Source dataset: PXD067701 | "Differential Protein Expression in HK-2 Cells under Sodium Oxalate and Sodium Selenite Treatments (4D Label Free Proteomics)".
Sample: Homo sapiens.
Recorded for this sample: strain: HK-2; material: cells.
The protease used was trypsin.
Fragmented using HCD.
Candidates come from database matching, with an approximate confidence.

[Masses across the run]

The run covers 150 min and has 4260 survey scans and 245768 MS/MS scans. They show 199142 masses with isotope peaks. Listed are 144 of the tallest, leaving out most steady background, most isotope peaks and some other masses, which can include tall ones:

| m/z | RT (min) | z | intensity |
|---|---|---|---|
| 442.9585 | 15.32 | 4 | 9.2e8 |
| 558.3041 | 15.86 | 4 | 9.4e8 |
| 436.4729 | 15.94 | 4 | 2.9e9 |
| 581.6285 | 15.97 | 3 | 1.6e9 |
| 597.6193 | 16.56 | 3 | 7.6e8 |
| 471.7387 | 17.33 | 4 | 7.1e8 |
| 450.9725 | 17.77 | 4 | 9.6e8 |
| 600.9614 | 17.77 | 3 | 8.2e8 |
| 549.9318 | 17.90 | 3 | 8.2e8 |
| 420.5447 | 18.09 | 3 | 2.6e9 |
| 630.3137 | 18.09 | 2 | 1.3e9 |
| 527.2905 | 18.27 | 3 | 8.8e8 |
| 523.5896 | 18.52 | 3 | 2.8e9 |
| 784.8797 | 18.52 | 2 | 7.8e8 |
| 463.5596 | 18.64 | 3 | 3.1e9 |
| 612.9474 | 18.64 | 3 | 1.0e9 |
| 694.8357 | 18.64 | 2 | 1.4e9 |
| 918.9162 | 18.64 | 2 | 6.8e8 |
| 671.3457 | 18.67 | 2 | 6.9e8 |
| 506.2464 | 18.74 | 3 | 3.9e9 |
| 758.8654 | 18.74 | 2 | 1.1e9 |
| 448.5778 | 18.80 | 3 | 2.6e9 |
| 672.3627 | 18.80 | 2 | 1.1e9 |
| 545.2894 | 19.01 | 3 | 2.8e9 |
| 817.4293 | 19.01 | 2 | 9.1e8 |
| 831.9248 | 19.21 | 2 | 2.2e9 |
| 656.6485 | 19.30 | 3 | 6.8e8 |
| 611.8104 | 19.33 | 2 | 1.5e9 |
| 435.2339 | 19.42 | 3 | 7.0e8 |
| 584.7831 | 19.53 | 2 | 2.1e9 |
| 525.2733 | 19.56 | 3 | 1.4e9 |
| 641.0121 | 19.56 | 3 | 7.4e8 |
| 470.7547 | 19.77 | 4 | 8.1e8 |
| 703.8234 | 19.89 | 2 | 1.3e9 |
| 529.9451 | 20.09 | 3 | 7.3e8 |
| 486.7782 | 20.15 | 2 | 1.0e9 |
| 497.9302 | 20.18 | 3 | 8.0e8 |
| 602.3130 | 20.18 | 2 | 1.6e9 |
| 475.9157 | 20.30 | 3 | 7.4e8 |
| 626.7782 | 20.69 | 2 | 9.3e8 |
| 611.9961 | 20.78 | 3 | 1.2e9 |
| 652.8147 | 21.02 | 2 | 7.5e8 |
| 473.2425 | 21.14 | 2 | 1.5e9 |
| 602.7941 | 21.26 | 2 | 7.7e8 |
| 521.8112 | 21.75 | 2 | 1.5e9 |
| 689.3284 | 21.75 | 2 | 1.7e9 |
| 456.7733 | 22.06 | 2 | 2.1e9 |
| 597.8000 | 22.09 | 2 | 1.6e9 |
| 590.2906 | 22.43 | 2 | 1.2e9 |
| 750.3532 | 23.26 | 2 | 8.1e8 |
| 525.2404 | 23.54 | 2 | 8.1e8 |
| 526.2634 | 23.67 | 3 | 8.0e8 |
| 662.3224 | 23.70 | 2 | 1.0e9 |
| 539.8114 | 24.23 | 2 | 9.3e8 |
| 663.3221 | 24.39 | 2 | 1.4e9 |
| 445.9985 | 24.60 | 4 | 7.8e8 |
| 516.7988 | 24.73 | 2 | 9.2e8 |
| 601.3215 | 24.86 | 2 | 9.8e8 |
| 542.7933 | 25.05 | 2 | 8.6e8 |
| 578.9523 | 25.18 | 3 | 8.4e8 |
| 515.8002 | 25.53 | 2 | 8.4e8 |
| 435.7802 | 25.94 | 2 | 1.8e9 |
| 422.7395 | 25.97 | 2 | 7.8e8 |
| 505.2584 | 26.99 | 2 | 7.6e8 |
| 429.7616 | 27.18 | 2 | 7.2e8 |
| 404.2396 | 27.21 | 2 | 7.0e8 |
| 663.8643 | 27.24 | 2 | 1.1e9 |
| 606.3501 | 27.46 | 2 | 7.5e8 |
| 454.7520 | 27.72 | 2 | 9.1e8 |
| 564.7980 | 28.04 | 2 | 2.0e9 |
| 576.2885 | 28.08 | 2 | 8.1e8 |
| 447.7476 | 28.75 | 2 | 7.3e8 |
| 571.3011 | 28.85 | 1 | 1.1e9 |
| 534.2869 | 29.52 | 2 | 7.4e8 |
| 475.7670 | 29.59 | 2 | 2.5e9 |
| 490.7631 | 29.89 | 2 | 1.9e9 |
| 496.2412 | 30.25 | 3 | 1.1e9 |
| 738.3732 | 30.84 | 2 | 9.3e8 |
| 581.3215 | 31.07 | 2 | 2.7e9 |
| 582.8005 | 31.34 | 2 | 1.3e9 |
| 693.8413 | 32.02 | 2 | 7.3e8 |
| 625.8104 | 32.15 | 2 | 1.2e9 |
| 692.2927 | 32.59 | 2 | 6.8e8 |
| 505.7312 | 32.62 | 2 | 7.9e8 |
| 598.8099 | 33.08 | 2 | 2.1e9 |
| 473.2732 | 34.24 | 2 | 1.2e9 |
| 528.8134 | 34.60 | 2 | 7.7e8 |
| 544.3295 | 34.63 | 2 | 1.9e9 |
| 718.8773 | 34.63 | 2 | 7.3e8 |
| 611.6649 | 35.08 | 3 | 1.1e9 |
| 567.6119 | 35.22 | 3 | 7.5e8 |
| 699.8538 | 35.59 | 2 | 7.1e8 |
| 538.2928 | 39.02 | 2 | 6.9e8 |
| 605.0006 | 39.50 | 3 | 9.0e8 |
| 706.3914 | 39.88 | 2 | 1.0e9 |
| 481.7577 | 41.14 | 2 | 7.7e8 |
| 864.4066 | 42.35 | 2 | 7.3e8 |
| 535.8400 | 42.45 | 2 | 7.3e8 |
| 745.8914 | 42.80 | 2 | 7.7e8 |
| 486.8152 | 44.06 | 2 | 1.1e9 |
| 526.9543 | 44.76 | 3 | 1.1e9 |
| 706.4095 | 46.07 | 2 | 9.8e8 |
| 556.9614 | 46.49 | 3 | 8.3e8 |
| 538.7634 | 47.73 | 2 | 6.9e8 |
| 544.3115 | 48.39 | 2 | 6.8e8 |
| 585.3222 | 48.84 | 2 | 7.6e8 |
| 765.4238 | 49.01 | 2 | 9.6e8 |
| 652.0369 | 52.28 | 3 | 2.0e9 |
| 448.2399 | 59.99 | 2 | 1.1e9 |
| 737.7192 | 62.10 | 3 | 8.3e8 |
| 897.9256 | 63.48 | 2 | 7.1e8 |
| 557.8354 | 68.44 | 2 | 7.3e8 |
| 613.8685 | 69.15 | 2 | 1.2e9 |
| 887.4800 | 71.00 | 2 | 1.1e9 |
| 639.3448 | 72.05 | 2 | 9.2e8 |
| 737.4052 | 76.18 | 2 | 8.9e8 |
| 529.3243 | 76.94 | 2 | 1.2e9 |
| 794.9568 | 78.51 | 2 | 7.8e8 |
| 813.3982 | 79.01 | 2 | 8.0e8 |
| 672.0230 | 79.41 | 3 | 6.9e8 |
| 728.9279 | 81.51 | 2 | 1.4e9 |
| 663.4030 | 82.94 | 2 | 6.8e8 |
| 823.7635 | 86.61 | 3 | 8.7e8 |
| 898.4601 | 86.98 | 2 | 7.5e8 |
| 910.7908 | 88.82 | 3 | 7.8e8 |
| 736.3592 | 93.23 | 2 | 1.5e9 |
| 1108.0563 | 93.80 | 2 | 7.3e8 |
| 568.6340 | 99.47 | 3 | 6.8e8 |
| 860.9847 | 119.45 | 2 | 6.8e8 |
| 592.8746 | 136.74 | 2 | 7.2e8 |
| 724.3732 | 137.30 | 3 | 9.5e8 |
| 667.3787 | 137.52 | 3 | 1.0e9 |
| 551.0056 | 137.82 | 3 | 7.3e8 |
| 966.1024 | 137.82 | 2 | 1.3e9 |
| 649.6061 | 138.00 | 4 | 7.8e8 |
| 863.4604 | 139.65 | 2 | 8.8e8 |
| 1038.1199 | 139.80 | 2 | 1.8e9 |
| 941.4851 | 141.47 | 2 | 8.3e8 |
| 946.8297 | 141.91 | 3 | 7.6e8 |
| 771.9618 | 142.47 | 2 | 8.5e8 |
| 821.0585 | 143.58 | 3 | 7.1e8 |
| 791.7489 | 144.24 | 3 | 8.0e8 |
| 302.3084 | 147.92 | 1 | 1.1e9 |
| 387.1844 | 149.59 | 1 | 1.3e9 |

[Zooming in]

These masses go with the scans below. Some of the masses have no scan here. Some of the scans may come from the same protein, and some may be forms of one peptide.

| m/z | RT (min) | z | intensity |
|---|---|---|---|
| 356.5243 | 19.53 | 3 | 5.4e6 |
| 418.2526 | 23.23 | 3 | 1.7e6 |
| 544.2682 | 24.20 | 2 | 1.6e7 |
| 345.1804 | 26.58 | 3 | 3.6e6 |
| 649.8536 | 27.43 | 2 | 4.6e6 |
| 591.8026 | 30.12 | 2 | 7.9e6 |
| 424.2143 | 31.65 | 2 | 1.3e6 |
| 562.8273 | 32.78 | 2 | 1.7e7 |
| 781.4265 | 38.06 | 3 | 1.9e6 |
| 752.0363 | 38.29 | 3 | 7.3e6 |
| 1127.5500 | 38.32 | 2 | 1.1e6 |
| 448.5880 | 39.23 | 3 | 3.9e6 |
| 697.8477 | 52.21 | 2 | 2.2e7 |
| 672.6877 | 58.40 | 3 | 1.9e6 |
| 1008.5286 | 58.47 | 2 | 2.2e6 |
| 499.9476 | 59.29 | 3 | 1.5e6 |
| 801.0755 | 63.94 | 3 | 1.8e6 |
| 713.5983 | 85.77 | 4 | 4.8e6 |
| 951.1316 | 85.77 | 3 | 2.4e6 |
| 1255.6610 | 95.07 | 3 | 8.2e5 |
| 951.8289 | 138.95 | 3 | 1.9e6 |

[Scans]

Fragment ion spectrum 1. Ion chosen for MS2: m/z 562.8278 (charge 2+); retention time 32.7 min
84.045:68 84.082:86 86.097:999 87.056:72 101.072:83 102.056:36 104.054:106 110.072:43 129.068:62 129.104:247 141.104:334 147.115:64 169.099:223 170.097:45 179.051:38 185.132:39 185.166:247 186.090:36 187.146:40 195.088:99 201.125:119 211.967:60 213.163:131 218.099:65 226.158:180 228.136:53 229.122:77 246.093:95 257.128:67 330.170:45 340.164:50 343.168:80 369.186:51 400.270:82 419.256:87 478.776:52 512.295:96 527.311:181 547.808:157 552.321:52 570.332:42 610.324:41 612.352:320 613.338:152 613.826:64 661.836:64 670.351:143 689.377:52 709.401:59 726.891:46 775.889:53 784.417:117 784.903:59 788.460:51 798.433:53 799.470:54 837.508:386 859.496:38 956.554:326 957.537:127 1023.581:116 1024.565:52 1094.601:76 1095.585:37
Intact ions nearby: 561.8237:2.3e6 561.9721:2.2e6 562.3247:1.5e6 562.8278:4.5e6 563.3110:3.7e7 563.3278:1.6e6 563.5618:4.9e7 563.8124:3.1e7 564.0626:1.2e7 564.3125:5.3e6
Peak annotations:
imm. K-NH3	84.082
imm. L/I	86.097
imm. N	87.056
y1-H2O	129.104
a2	141.104
y1	147.115
b2	169.099
y9 2+	478.776
y10 2+	527.311
internal PAVLND	610.324
y6	689.377
y7	788.460
y8	859.496
y9	956.554
Top hit: APPAVLNDISK
Match probability: 99%
Next best: -
Protein: Protein PRRC2C (PRRC2C, Q9Y520)

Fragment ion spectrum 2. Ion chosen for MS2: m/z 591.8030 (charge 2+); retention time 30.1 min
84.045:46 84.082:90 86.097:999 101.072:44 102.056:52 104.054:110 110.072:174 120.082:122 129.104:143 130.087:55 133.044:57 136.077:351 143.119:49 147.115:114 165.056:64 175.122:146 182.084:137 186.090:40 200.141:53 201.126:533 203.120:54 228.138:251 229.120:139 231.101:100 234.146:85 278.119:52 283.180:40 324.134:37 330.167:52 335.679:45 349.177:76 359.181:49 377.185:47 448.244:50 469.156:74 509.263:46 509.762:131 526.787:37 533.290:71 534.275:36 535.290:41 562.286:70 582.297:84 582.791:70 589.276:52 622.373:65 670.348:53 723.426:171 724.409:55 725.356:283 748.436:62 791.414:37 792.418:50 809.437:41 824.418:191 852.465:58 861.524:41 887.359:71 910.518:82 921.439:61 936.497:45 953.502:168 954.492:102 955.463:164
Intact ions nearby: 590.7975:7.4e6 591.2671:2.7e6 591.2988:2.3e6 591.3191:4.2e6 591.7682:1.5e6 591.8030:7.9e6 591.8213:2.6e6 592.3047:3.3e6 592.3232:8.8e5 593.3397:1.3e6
Peak annotations:
imm. K-NH3	84.082
imm. L/I	86.097
imm. M	104.054
y1-H2O	129.104
y1-NH3	130.087
imm. Y	136.077
y1	147.115
a3	200.141
b3	228.138
y2	234.146
internal YN	278.119
y3	349.177
b4	359.181
internal VYN	377.185
y4	448.244
y5	562.286
precursor-H2O 2+	582.791
y6	725.356
y7	824.418
y8	955.463
Top hit: GGIMVYNVDSK
Match probability: 99%
Next best: -
Protein: GPI-anchor transamidase component PIGS (PIGS, Q96S52)

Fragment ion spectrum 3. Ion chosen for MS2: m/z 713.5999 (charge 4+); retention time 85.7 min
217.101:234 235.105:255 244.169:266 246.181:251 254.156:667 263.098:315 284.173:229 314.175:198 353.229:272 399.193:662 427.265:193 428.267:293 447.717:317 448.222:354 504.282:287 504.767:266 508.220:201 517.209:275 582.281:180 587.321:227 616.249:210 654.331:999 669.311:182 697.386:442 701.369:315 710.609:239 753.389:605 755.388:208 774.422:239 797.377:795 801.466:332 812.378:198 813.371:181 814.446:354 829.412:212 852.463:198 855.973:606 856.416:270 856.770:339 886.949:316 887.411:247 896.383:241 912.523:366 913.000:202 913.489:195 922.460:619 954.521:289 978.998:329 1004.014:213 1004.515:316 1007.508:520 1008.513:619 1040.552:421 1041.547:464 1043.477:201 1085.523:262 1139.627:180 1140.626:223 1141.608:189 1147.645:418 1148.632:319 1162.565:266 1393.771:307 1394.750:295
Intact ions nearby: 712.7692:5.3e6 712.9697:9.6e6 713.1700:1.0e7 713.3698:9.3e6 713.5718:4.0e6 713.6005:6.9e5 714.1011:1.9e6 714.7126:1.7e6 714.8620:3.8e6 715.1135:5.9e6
Peak annotations:
a2	235.105
b2	263.098
y5	587.321
y6	701.369
y7	814.446
y16-H2O 2+	913.489
y16 2+	922.460
y17 2+	1004.014
y17 2+ isotope	1004.515
y18 2+	1085.523
y10	1147.645
Top hit: FDSASSSYYLDMHSLPHVINPVESR
Match probability: 90%
Next best: -
Protein: GPI-anchor transamidase component PIGS (PIGS, Q96S52)
Probably co-isolated: RPHDYQPLPGMSENPSVYVPGVVSTVVPDSAHK (5+), giving y2 284.173, b5 669.311, y7 753.389, b6 797.377, y8 852.463, b8 1007.508

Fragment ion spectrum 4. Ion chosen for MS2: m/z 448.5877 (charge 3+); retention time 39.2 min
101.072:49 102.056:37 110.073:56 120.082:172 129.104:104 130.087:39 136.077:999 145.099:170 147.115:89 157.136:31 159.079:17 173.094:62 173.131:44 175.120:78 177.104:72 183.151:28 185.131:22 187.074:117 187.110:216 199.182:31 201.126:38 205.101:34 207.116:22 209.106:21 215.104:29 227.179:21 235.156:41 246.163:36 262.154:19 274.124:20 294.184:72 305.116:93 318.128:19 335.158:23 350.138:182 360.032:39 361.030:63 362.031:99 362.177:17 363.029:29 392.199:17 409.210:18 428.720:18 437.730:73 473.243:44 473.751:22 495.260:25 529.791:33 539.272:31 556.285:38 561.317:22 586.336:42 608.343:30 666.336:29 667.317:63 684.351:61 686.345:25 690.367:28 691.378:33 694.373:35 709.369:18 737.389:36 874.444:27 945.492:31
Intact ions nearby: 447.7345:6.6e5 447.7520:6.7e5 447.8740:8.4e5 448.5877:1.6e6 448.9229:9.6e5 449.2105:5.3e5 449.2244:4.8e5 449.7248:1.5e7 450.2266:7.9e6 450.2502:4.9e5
Peak annotations:
imm. E	102.056
imm. H	110.073
imm. F	120.082
y1-H2O	129.104
y1-NH3	130.087
a2	145.099
y1	147.115
b2	173.094
y8-H2O 2+	428.720
y8 2+	437.730
y9 2+	473.243
y5	495.260
y10 2+	529.791
y11 2+	586.336
y6	608.343
y7	737.389
y8	874.444
y9	945.492
Top hit: TALLAHEIGFGSK
Match probability: 99%
Next best: -
Protein: Parkinson disease protein 7 (PARK7, Q99497)

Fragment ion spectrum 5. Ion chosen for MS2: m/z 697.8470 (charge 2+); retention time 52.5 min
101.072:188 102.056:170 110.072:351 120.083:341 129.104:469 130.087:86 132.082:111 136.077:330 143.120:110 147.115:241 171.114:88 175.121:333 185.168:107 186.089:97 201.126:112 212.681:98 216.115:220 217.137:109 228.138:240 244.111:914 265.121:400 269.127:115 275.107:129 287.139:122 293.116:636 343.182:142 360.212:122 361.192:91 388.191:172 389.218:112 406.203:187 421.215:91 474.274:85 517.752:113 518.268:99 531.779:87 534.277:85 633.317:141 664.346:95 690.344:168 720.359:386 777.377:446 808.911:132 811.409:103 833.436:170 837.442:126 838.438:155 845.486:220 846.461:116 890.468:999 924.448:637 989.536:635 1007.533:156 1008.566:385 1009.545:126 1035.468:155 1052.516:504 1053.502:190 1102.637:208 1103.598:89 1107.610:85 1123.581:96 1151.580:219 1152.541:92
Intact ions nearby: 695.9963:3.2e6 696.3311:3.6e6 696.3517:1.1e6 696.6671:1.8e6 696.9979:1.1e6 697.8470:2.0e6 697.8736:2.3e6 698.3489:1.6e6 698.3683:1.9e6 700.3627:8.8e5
Peak annotations:
imm. Q	101.072
imm. E	102.056
imm. F	120.083
y1	175.121
a2	216.115
b2	244.111
b3	343.182
y4	474.274
y9-H2O 2+	517.752
y6	690.344
y7	777.377
y8	924.448
y9-NH3	1035.468
y9	1052.516
y10	1151.580
Top hit: GWVQFSSEEGLR
Match probability: 99%
Next best: -
Protein: SRA stem-loop-interacting RNA-binding protein, mitochondrial (SLIRP, Q9GZT3)

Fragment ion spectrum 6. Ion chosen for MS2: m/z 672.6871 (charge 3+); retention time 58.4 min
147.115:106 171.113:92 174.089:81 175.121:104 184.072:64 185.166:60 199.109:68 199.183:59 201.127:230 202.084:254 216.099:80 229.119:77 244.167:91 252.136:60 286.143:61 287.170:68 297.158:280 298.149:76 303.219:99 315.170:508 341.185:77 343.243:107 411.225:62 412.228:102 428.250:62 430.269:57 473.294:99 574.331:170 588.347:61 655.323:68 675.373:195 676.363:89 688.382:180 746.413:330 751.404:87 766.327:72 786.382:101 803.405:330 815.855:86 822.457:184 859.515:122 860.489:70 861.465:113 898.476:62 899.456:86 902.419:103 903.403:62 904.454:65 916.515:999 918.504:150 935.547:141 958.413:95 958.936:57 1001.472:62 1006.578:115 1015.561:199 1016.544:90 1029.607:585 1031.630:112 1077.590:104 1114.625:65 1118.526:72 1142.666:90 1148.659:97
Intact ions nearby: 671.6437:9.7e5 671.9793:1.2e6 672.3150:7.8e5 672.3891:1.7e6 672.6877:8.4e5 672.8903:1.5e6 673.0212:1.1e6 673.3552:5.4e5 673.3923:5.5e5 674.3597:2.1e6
Peak annotations:
y1	175.121
y4	473.294
y5	574.331
y6	688.382
y7-NH3	786.382
y7	803.405
y8-H2O	898.476
y8-NH3	899.456
b8	902.419
b9	1001.472
y9	1015.561
y10	1114.625
Top hit: LTQNADC[Carbamidomethyl]VVVLDNTALNR
Match probability: 90%
Next best: -
Protein: Tubulin gamma-2 chain (TUBG2, Q9NRH3) (or a close relative)

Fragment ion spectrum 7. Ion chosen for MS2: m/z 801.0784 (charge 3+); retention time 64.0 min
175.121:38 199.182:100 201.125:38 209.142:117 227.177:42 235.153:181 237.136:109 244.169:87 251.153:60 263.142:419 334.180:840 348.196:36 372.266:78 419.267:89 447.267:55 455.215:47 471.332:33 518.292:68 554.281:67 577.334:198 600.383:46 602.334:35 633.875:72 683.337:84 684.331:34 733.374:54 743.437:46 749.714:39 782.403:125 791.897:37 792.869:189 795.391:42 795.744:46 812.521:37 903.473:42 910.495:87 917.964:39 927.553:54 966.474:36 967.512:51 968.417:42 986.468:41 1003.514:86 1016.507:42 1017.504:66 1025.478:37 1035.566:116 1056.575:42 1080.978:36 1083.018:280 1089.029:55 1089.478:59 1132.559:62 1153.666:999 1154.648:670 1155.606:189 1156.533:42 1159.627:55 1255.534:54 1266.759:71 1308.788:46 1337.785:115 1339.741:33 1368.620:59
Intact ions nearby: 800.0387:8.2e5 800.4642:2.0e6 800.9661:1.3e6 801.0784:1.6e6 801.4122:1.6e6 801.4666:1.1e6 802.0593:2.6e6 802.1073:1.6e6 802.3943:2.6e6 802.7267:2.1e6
Peak annotations: -
Top hit: no peptide assigned

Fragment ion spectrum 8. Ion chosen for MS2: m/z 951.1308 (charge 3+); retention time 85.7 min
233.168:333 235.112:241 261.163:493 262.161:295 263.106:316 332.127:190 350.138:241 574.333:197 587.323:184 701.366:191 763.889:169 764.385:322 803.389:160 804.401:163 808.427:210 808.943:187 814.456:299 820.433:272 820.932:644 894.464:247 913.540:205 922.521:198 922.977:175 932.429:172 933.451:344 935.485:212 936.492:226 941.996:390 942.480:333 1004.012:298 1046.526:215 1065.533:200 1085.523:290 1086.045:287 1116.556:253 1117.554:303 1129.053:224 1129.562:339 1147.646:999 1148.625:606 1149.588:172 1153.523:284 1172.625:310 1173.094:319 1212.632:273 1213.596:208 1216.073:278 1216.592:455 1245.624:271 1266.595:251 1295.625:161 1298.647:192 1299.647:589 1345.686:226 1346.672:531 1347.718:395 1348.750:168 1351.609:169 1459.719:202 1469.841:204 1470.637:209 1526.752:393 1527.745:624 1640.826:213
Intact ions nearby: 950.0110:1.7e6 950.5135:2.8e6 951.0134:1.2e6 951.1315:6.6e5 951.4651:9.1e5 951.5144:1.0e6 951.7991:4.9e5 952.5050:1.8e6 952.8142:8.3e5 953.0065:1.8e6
Same neutral mass as scan 3, in a different charge state and at about the same time. Shared peaks include that scan's b2, y5, y6, y7, y10, y17 2+ and y18 2+.
Peak annotations:
a2	235.112
b2	263.106
b3-H2O	332.127
b3	350.138
y5	587.323
y6	701.366
y14 2+	808.427
y7	814.456
y17 2+	1004.012
y18 2+	1085.523
y19 2+	1129.053
y19 2+ isotope	1129.562
y10	1147.646
y21 2+	1216.073
b23 2+	1295.625
y12	1347.718
Top hit: FDSASSSYYLDMHSLPHVINPVESR
Match probability: 99%
Next best: -
Protein: GPI-anchor transamidase component PIGS (PIGS, Q96S52)

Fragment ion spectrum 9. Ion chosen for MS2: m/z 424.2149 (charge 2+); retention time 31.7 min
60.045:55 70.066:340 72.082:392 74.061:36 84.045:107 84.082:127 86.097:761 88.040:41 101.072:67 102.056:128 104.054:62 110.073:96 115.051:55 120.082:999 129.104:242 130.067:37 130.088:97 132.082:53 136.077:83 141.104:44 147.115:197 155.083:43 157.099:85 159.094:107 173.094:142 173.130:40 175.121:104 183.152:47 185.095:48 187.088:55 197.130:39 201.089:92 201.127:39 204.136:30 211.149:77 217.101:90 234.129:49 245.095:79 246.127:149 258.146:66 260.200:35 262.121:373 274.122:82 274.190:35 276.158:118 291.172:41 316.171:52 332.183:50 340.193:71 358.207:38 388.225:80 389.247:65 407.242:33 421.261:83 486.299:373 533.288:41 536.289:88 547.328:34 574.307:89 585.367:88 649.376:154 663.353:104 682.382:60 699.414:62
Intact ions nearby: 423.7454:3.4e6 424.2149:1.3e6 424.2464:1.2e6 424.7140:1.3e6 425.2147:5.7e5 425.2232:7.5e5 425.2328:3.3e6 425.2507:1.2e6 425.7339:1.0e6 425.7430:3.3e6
Peak annotations:
a1	60.045
imm. P	70.066
imm. K-NH3	84.082
y1-H2O	129.104
y1-NH3	130.088
y1	147.115
imm. W	159.094
y2	204.136
a2	246.127
b2	274.122
y3	291.172
y4	388.225
y5	574.307
Top hit: SWWPSGK
Match probability: 80%
Next best: none of these [20%]
Protein: GRIP and coiled-coil domain-containing protein 1 (GCC1, Q96CN9), if the peptide is right

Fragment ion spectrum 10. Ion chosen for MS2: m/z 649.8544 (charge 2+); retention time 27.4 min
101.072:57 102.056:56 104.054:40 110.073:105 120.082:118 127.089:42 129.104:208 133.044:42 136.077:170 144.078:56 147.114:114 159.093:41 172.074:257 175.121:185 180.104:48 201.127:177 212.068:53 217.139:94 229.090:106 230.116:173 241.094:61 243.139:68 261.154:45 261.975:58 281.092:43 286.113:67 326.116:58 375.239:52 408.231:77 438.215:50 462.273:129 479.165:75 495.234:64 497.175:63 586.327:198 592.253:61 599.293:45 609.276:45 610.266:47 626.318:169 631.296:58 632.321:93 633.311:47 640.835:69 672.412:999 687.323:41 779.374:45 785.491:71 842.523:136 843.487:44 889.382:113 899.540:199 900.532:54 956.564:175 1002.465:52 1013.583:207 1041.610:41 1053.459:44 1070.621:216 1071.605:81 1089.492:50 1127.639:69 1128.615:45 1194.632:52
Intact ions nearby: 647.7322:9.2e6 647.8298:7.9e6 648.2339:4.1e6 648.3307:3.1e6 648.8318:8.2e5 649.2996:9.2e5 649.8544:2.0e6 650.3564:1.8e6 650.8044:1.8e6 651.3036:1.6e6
Peak annotations:
a2	144.078
b2	172.074
y1	175.121
internal IS	201.127
b3-NH3	212.068
b4	286.113
b5-NH3	326.116
y3	375.239
y4	462.273
b8-NH3	497.175
b9-H2O	609.276
b9-NH3	610.266
y6	672.412
y7	785.491
y8	842.523
y9	899.540
y10	956.564
y11	1013.583
y12	1070.621
y13	1127.639
Top hit: NGGGGGGGLPISTVR
Match probability: 99%
Next best: -
Protein: Cyclin-dependent kinase 4 (CDK4, P11802)

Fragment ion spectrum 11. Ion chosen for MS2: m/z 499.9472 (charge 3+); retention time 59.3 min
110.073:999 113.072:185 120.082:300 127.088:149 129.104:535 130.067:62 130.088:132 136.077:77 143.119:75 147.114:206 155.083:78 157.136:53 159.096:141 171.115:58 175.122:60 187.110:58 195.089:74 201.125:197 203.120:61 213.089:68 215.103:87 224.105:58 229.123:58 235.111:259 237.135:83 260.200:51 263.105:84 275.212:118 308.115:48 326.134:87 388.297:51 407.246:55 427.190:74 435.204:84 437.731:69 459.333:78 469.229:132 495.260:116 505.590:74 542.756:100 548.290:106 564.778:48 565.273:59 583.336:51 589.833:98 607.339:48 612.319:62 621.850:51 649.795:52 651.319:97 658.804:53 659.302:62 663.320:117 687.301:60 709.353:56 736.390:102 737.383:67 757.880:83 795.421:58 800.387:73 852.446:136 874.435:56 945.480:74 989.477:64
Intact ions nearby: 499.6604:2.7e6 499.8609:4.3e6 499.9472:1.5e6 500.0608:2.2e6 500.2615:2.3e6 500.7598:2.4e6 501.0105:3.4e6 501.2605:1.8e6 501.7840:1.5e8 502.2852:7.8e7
Against scan 4, the neutral mass is about 154.08 Da heavier. Shared peaks include that scan's y1, y5, y7, y8, y8 2+ and y9.
Peak annotations:
imm. H	110.073
imm. F	120.082
a2	127.088
y1-H2O	129.104
y1-NH3	130.088
y1	147.114
b2	155.083
y8 2+	437.731
y5	495.260
y12 2+	621.850
y7	737.383
y8	874.435
y9	945.480
Top hit: GPTALLAHEIGFGSK
Match probability: 99%
Next best: -
Protein: Parkinson disease protein 7 (PARK7, Q99497)

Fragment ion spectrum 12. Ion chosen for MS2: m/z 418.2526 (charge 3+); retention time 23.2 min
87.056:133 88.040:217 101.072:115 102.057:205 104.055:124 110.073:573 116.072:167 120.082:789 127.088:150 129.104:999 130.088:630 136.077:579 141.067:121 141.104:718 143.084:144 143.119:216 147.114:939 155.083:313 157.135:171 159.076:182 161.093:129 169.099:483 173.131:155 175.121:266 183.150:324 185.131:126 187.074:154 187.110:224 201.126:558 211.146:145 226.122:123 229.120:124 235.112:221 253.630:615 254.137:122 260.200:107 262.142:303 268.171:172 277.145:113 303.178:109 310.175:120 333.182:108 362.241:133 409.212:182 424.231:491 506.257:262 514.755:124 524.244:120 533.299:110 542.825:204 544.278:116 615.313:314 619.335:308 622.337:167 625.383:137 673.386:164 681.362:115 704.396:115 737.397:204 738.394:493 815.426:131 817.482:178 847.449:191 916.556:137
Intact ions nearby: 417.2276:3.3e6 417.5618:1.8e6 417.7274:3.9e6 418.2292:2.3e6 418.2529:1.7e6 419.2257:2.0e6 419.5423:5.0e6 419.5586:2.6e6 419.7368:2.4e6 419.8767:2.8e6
Relative to scan 1, this peptide measures about 128.09 Da heavier. Shared peaks include scan 1's b2 and y1. Moved by the same mass, divided by the ion's charge: scan 1's y6 to 817.482 (y7 here), y7 to 916.556 (y8 here), y9 2+ to 542.825 (y10 2+ here).
Peak annotations:
imm. N	87.056
imm. D	88.040
y1-H2O	129.104
y1-NH3	130.088
a2	141.104
y1	147.114
b2	169.099
y3	362.241
y10 2+	542.825
y6	704.396
y7	817.482
y8	916.556
Top hit: APPAVLNDISKK
Match probability: 99%
Next best: -
Protein: Protein PRRC2C (PRRC2C, Q9Y520)

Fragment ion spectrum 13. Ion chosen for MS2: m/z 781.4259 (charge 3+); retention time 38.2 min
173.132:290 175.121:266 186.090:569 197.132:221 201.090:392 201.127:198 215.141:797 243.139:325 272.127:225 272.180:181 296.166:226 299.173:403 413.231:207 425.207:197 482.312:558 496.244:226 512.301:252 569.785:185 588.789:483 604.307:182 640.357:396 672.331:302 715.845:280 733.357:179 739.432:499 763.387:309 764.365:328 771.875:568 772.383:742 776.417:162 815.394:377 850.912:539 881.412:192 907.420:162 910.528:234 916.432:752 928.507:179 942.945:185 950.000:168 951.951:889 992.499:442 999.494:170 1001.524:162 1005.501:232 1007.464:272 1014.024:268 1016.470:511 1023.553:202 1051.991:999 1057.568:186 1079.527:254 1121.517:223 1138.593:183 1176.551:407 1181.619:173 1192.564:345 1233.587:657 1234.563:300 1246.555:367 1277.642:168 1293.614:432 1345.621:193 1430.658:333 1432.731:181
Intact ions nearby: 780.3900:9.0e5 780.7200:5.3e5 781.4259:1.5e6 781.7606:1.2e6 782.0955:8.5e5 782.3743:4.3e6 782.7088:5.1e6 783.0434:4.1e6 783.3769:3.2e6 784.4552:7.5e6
Peak annotations:
y1	175.121
b2	186.090
b3	299.173
y3	413.231
y4	512.301
y5	640.357
y6	739.432
y7	910.528
y16-NH3 2+	950.000
y17-NH3 2+	1014.024
b13	1432.731
Top hit: NALQQENHIIDGVK[Carbamyl]VQVHTR
Match probability: 40%
Next best: none of these [60%]
Protein: SRA stem-loop-interacting RNA-binding protein, mitochondrial (SLIRP, Q9GZT3), if the peptide is right

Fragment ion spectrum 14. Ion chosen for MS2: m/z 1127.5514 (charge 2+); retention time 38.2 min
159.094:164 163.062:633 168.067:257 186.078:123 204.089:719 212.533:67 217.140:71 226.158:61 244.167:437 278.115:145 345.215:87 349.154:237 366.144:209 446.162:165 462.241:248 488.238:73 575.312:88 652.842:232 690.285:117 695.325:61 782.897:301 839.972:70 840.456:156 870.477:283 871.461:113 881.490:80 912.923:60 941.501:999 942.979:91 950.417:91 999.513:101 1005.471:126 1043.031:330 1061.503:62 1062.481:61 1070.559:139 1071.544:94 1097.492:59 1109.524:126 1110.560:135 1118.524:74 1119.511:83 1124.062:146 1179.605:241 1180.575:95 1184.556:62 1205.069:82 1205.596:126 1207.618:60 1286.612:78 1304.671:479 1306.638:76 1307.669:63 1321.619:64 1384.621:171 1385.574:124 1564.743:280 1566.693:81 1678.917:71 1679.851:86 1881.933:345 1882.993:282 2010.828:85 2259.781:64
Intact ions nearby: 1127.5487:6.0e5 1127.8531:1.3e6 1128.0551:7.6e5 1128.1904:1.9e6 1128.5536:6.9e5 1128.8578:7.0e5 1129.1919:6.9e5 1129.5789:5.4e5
Peak annotations:
imm. W	159.094
a2	217.140
y2-H2O	226.158
y2	244.167
y3	345.215
b4	488.238
y12 2+	652.842
internal PYPHAE	695.325
y14 2+	782.897
y8	870.477
b8	950.417
y9	999.513
y18 2+	1005.471
y10	1070.559
precursor-H2O 2+	1118.524
y11	1207.618
y12	1304.671
b12	1384.621
Top hit: MLWGSDPYPHAEPQQATTPK
Match probability: 99%
Next best: -
Protein: Protein PRRC2C (PRRC2C, Q9Y520)

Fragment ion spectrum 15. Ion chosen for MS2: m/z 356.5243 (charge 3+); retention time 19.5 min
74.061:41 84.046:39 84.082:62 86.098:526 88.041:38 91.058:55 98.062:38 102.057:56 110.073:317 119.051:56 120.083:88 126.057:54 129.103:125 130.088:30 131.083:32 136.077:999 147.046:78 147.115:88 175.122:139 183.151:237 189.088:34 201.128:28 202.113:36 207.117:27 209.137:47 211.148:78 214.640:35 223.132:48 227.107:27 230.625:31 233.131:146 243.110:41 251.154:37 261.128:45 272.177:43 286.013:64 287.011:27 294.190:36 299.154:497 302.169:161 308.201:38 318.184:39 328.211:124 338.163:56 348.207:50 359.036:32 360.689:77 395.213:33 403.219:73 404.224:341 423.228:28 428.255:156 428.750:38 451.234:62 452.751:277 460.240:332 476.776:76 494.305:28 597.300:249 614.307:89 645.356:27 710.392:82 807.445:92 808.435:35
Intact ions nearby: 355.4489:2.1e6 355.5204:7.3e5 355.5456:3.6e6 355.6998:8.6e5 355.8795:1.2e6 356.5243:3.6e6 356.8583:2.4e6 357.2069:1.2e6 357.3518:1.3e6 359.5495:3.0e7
Peak annotations:
imm. L/I	86.098
imm. H	110.073
imm. Y	136.077
y1	175.122
internal PL-CO	183.151
y3 2+	202.113
internal PL	211.148
y4 2+	230.625
a2	233.131
internal LH	251.154
b2	261.128
y5 2+	299.154
y8 3+	302.169
internal PPL	308.201
internal PLH	348.207
y3	403.219
y7 2+	404.224
y8 2+	452.751
y4	460.240
y5	597.300
y6	710.392
y7	807.445
Top hit: YPPLHGPMR
Match probability: 99%
Next best: -
Protein: Protein PRRC2C (PRRC2C, Q9Y520)

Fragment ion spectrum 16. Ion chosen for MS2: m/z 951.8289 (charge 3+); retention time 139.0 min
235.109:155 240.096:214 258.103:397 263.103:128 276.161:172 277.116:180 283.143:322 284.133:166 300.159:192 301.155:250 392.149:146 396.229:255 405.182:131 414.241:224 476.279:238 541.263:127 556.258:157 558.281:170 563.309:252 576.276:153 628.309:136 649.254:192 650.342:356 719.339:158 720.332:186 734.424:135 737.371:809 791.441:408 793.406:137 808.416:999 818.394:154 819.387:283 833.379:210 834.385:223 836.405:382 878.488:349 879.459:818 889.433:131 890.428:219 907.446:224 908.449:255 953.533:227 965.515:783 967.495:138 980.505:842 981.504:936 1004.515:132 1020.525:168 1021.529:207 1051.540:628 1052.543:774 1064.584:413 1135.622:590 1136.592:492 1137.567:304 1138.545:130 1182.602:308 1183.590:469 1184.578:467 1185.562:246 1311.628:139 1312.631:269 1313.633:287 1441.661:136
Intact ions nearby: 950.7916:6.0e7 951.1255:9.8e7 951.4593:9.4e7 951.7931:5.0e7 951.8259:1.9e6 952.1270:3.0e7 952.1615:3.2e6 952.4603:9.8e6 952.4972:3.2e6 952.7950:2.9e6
Peak annotations:
y7 2+	396.229
b6-NH3	541.263
b6	558.281
y6	734.424
y7	791.441
y8	878.488
y9	965.515
y10	1064.584
y11	1135.622
b13-NH3	1313.633
Top hit: ANLTSAIETLC[Carbamidomethyl]GVDSSVAVSSGGELFLR
Match probability: 90%
Next best: -
Protein: Translation initiation factor eIF2B subunit alpha (EIF2B1, Q14232)

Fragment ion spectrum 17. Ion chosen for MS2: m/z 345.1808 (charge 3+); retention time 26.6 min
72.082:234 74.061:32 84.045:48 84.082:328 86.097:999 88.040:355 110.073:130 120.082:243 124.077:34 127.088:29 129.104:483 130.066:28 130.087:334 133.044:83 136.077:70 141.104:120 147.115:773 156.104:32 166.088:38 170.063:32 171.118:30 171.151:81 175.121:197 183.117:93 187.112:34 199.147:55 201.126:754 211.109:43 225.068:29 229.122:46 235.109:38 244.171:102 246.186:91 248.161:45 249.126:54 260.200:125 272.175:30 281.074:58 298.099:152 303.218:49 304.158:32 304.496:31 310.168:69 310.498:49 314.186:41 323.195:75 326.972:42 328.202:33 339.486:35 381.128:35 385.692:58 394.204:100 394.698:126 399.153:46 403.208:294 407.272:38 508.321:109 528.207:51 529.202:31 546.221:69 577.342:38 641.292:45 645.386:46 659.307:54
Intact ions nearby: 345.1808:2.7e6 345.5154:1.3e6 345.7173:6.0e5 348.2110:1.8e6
Peak annotations:
y1 2+	74.061
imm. K-NH3	84.082
imm. L/I	86.097
a1	88.040
imm. H	110.073
imm. F	120.082
y1-H2O	129.104
y1-NH3	130.087
imm. C(cam)	133.044
y1	147.115
a2	201.126
b2-H2O	211.109
b2	229.122
internal TF	249.126
y2	260.200
internal C[Carbamidomethyl]H	298.099
y5-H2O 2+	314.186
y5 2+	323.195
y6-H2O 2+	394.204
y6-NH3 2+	394.698
internal C[Carbamidomethyl]HT	399.153
y6 2+	403.208
y3	407.272
y4	508.321
internal C[Carbamidomethyl]HTF	546.221
y5	645.386
Top hit: DLC[Carbamidomethyl]HTFIK
Match probability: 99%
Next best: -
Protein: Translation initiation factor eIF2B subunit alpha (EIF2B1, Q14232)

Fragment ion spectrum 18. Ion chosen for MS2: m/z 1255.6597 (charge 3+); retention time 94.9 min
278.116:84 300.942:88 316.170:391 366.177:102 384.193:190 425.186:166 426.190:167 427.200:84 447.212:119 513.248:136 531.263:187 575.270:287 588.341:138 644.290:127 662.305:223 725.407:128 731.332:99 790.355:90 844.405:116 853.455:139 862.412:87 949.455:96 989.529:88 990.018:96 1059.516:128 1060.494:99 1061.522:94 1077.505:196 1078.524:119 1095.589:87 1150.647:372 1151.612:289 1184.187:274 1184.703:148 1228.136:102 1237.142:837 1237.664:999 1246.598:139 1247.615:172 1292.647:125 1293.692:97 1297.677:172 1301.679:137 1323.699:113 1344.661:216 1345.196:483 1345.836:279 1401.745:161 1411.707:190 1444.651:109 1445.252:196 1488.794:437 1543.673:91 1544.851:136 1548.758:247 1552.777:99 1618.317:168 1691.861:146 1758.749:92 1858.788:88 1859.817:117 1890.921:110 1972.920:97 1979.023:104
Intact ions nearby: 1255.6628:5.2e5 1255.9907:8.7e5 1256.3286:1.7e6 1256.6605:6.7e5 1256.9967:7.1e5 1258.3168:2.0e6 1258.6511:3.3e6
Peak annotations:
b4-H2O	366.177
b4	384.193
b5-H2O	513.248
b5	531.263
internal PAFMQ	575.270
y5	588.341
b6-H2O	644.290
b6	662.305
y6	725.407
b7	790.355
y7	853.455
y18 2+	989.529
b10-NH3	1060.494
b10	1077.505
y20 2+	1095.589
y23-H2O 2+	1228.136
y23 2+	1237.142
y11	1297.677
y12	1411.707
Top hit: SQPAFMQSSLSQPSVVLSGTAIHNFPTVQHQELAK
Match probability: 90%
Next best: -
Protein: Protein PRRC2C (PRRC2C, Q9Y520)

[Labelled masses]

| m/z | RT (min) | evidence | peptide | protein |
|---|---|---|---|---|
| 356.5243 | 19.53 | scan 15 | YPPLHGPMR | PRRC2C |
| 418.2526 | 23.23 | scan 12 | APPAVLNDISKK | PRRC2C |
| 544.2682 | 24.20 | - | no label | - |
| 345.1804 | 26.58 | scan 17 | DLC[Carbamidomethyl]HTFIK | EIF2B1 |
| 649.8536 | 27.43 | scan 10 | NGGGGGGGLPISTVR | CDK4 |
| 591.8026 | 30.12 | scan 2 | GGIMVYNVDSK | PIGS |
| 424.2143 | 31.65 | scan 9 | SWWPSGK (uncertain) | GCC1, if the peptide is right |
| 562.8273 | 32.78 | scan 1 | APPAVLNDISK | PRRC2C |
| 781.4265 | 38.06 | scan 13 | NALQQENHIIDGVK[Carbamyl]VQVHTR (only a guess) | SLIRP, if the peptide is right |
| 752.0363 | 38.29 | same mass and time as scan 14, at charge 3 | MLWGSDPYPHAEPQQATTPK | PRRC2C |
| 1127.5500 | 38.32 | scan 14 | MLWGSDPYPHAEPQQATTPK | PRRC2C |
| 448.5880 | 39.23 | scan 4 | TALLAHEIGFGSK | PARK7 |
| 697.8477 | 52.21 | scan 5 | GWVQFSSEEGLR | SLIRP |
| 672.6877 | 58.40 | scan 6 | LTQNADC[Carbamidomethyl]VVVLDNTALNR | TUBG2 (or a close relative) |
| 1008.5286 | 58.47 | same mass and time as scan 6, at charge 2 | LTQNADC[Carbamidomethyl]VVVLDNTALNR | TUBG2 (or a close relative) |
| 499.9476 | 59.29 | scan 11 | GPTALLAHEIGFGSK | PARK7 |
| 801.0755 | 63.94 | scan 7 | no label | - |
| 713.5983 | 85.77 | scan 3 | FDSASSSYYLDMHSLPHVINPVESR | PIGS |
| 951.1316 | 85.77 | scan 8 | FDSASSSYYLDMHSLPHVINPVESR | PIGS |
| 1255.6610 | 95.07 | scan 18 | SQPAFMQSSLSQPSVVLSGTAIHNFPTVQHQELAK | PRRC2C |
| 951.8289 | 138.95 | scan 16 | ANLTSAIETLC[Carbamidomethyl]GVDSSVAVSSGGELFLR | EIF2B1 |

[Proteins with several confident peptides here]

- Scans 1, 12, 14, 15 and 18: 5 peptides of Protein PRRC2C (PRRC2C, Q9Y520). These scans cover residues 258-266, 805-824, 1997-2008 and 2469-2503 of its 2896 residues.
- Scans 2, 3 and 8: 2 peptides of GPI-anchor transamidase component PIGS (PIGS, Q96S52). These scans cover residues 286-310 and 357-367 of its 555 residues.
- Scans 4 and 11: 2 peptides of Parkinson disease protein 7 (PARK7, Q99497). These scans cover residues 108-122 of its 189 residues.
- Scans 16 and 17: 2 peptides of Translation initiation factor eIF2B subunit alpha (EIF2B1, Q14232). These scans cover residues 47-74 and 113-120 of its 305 residues.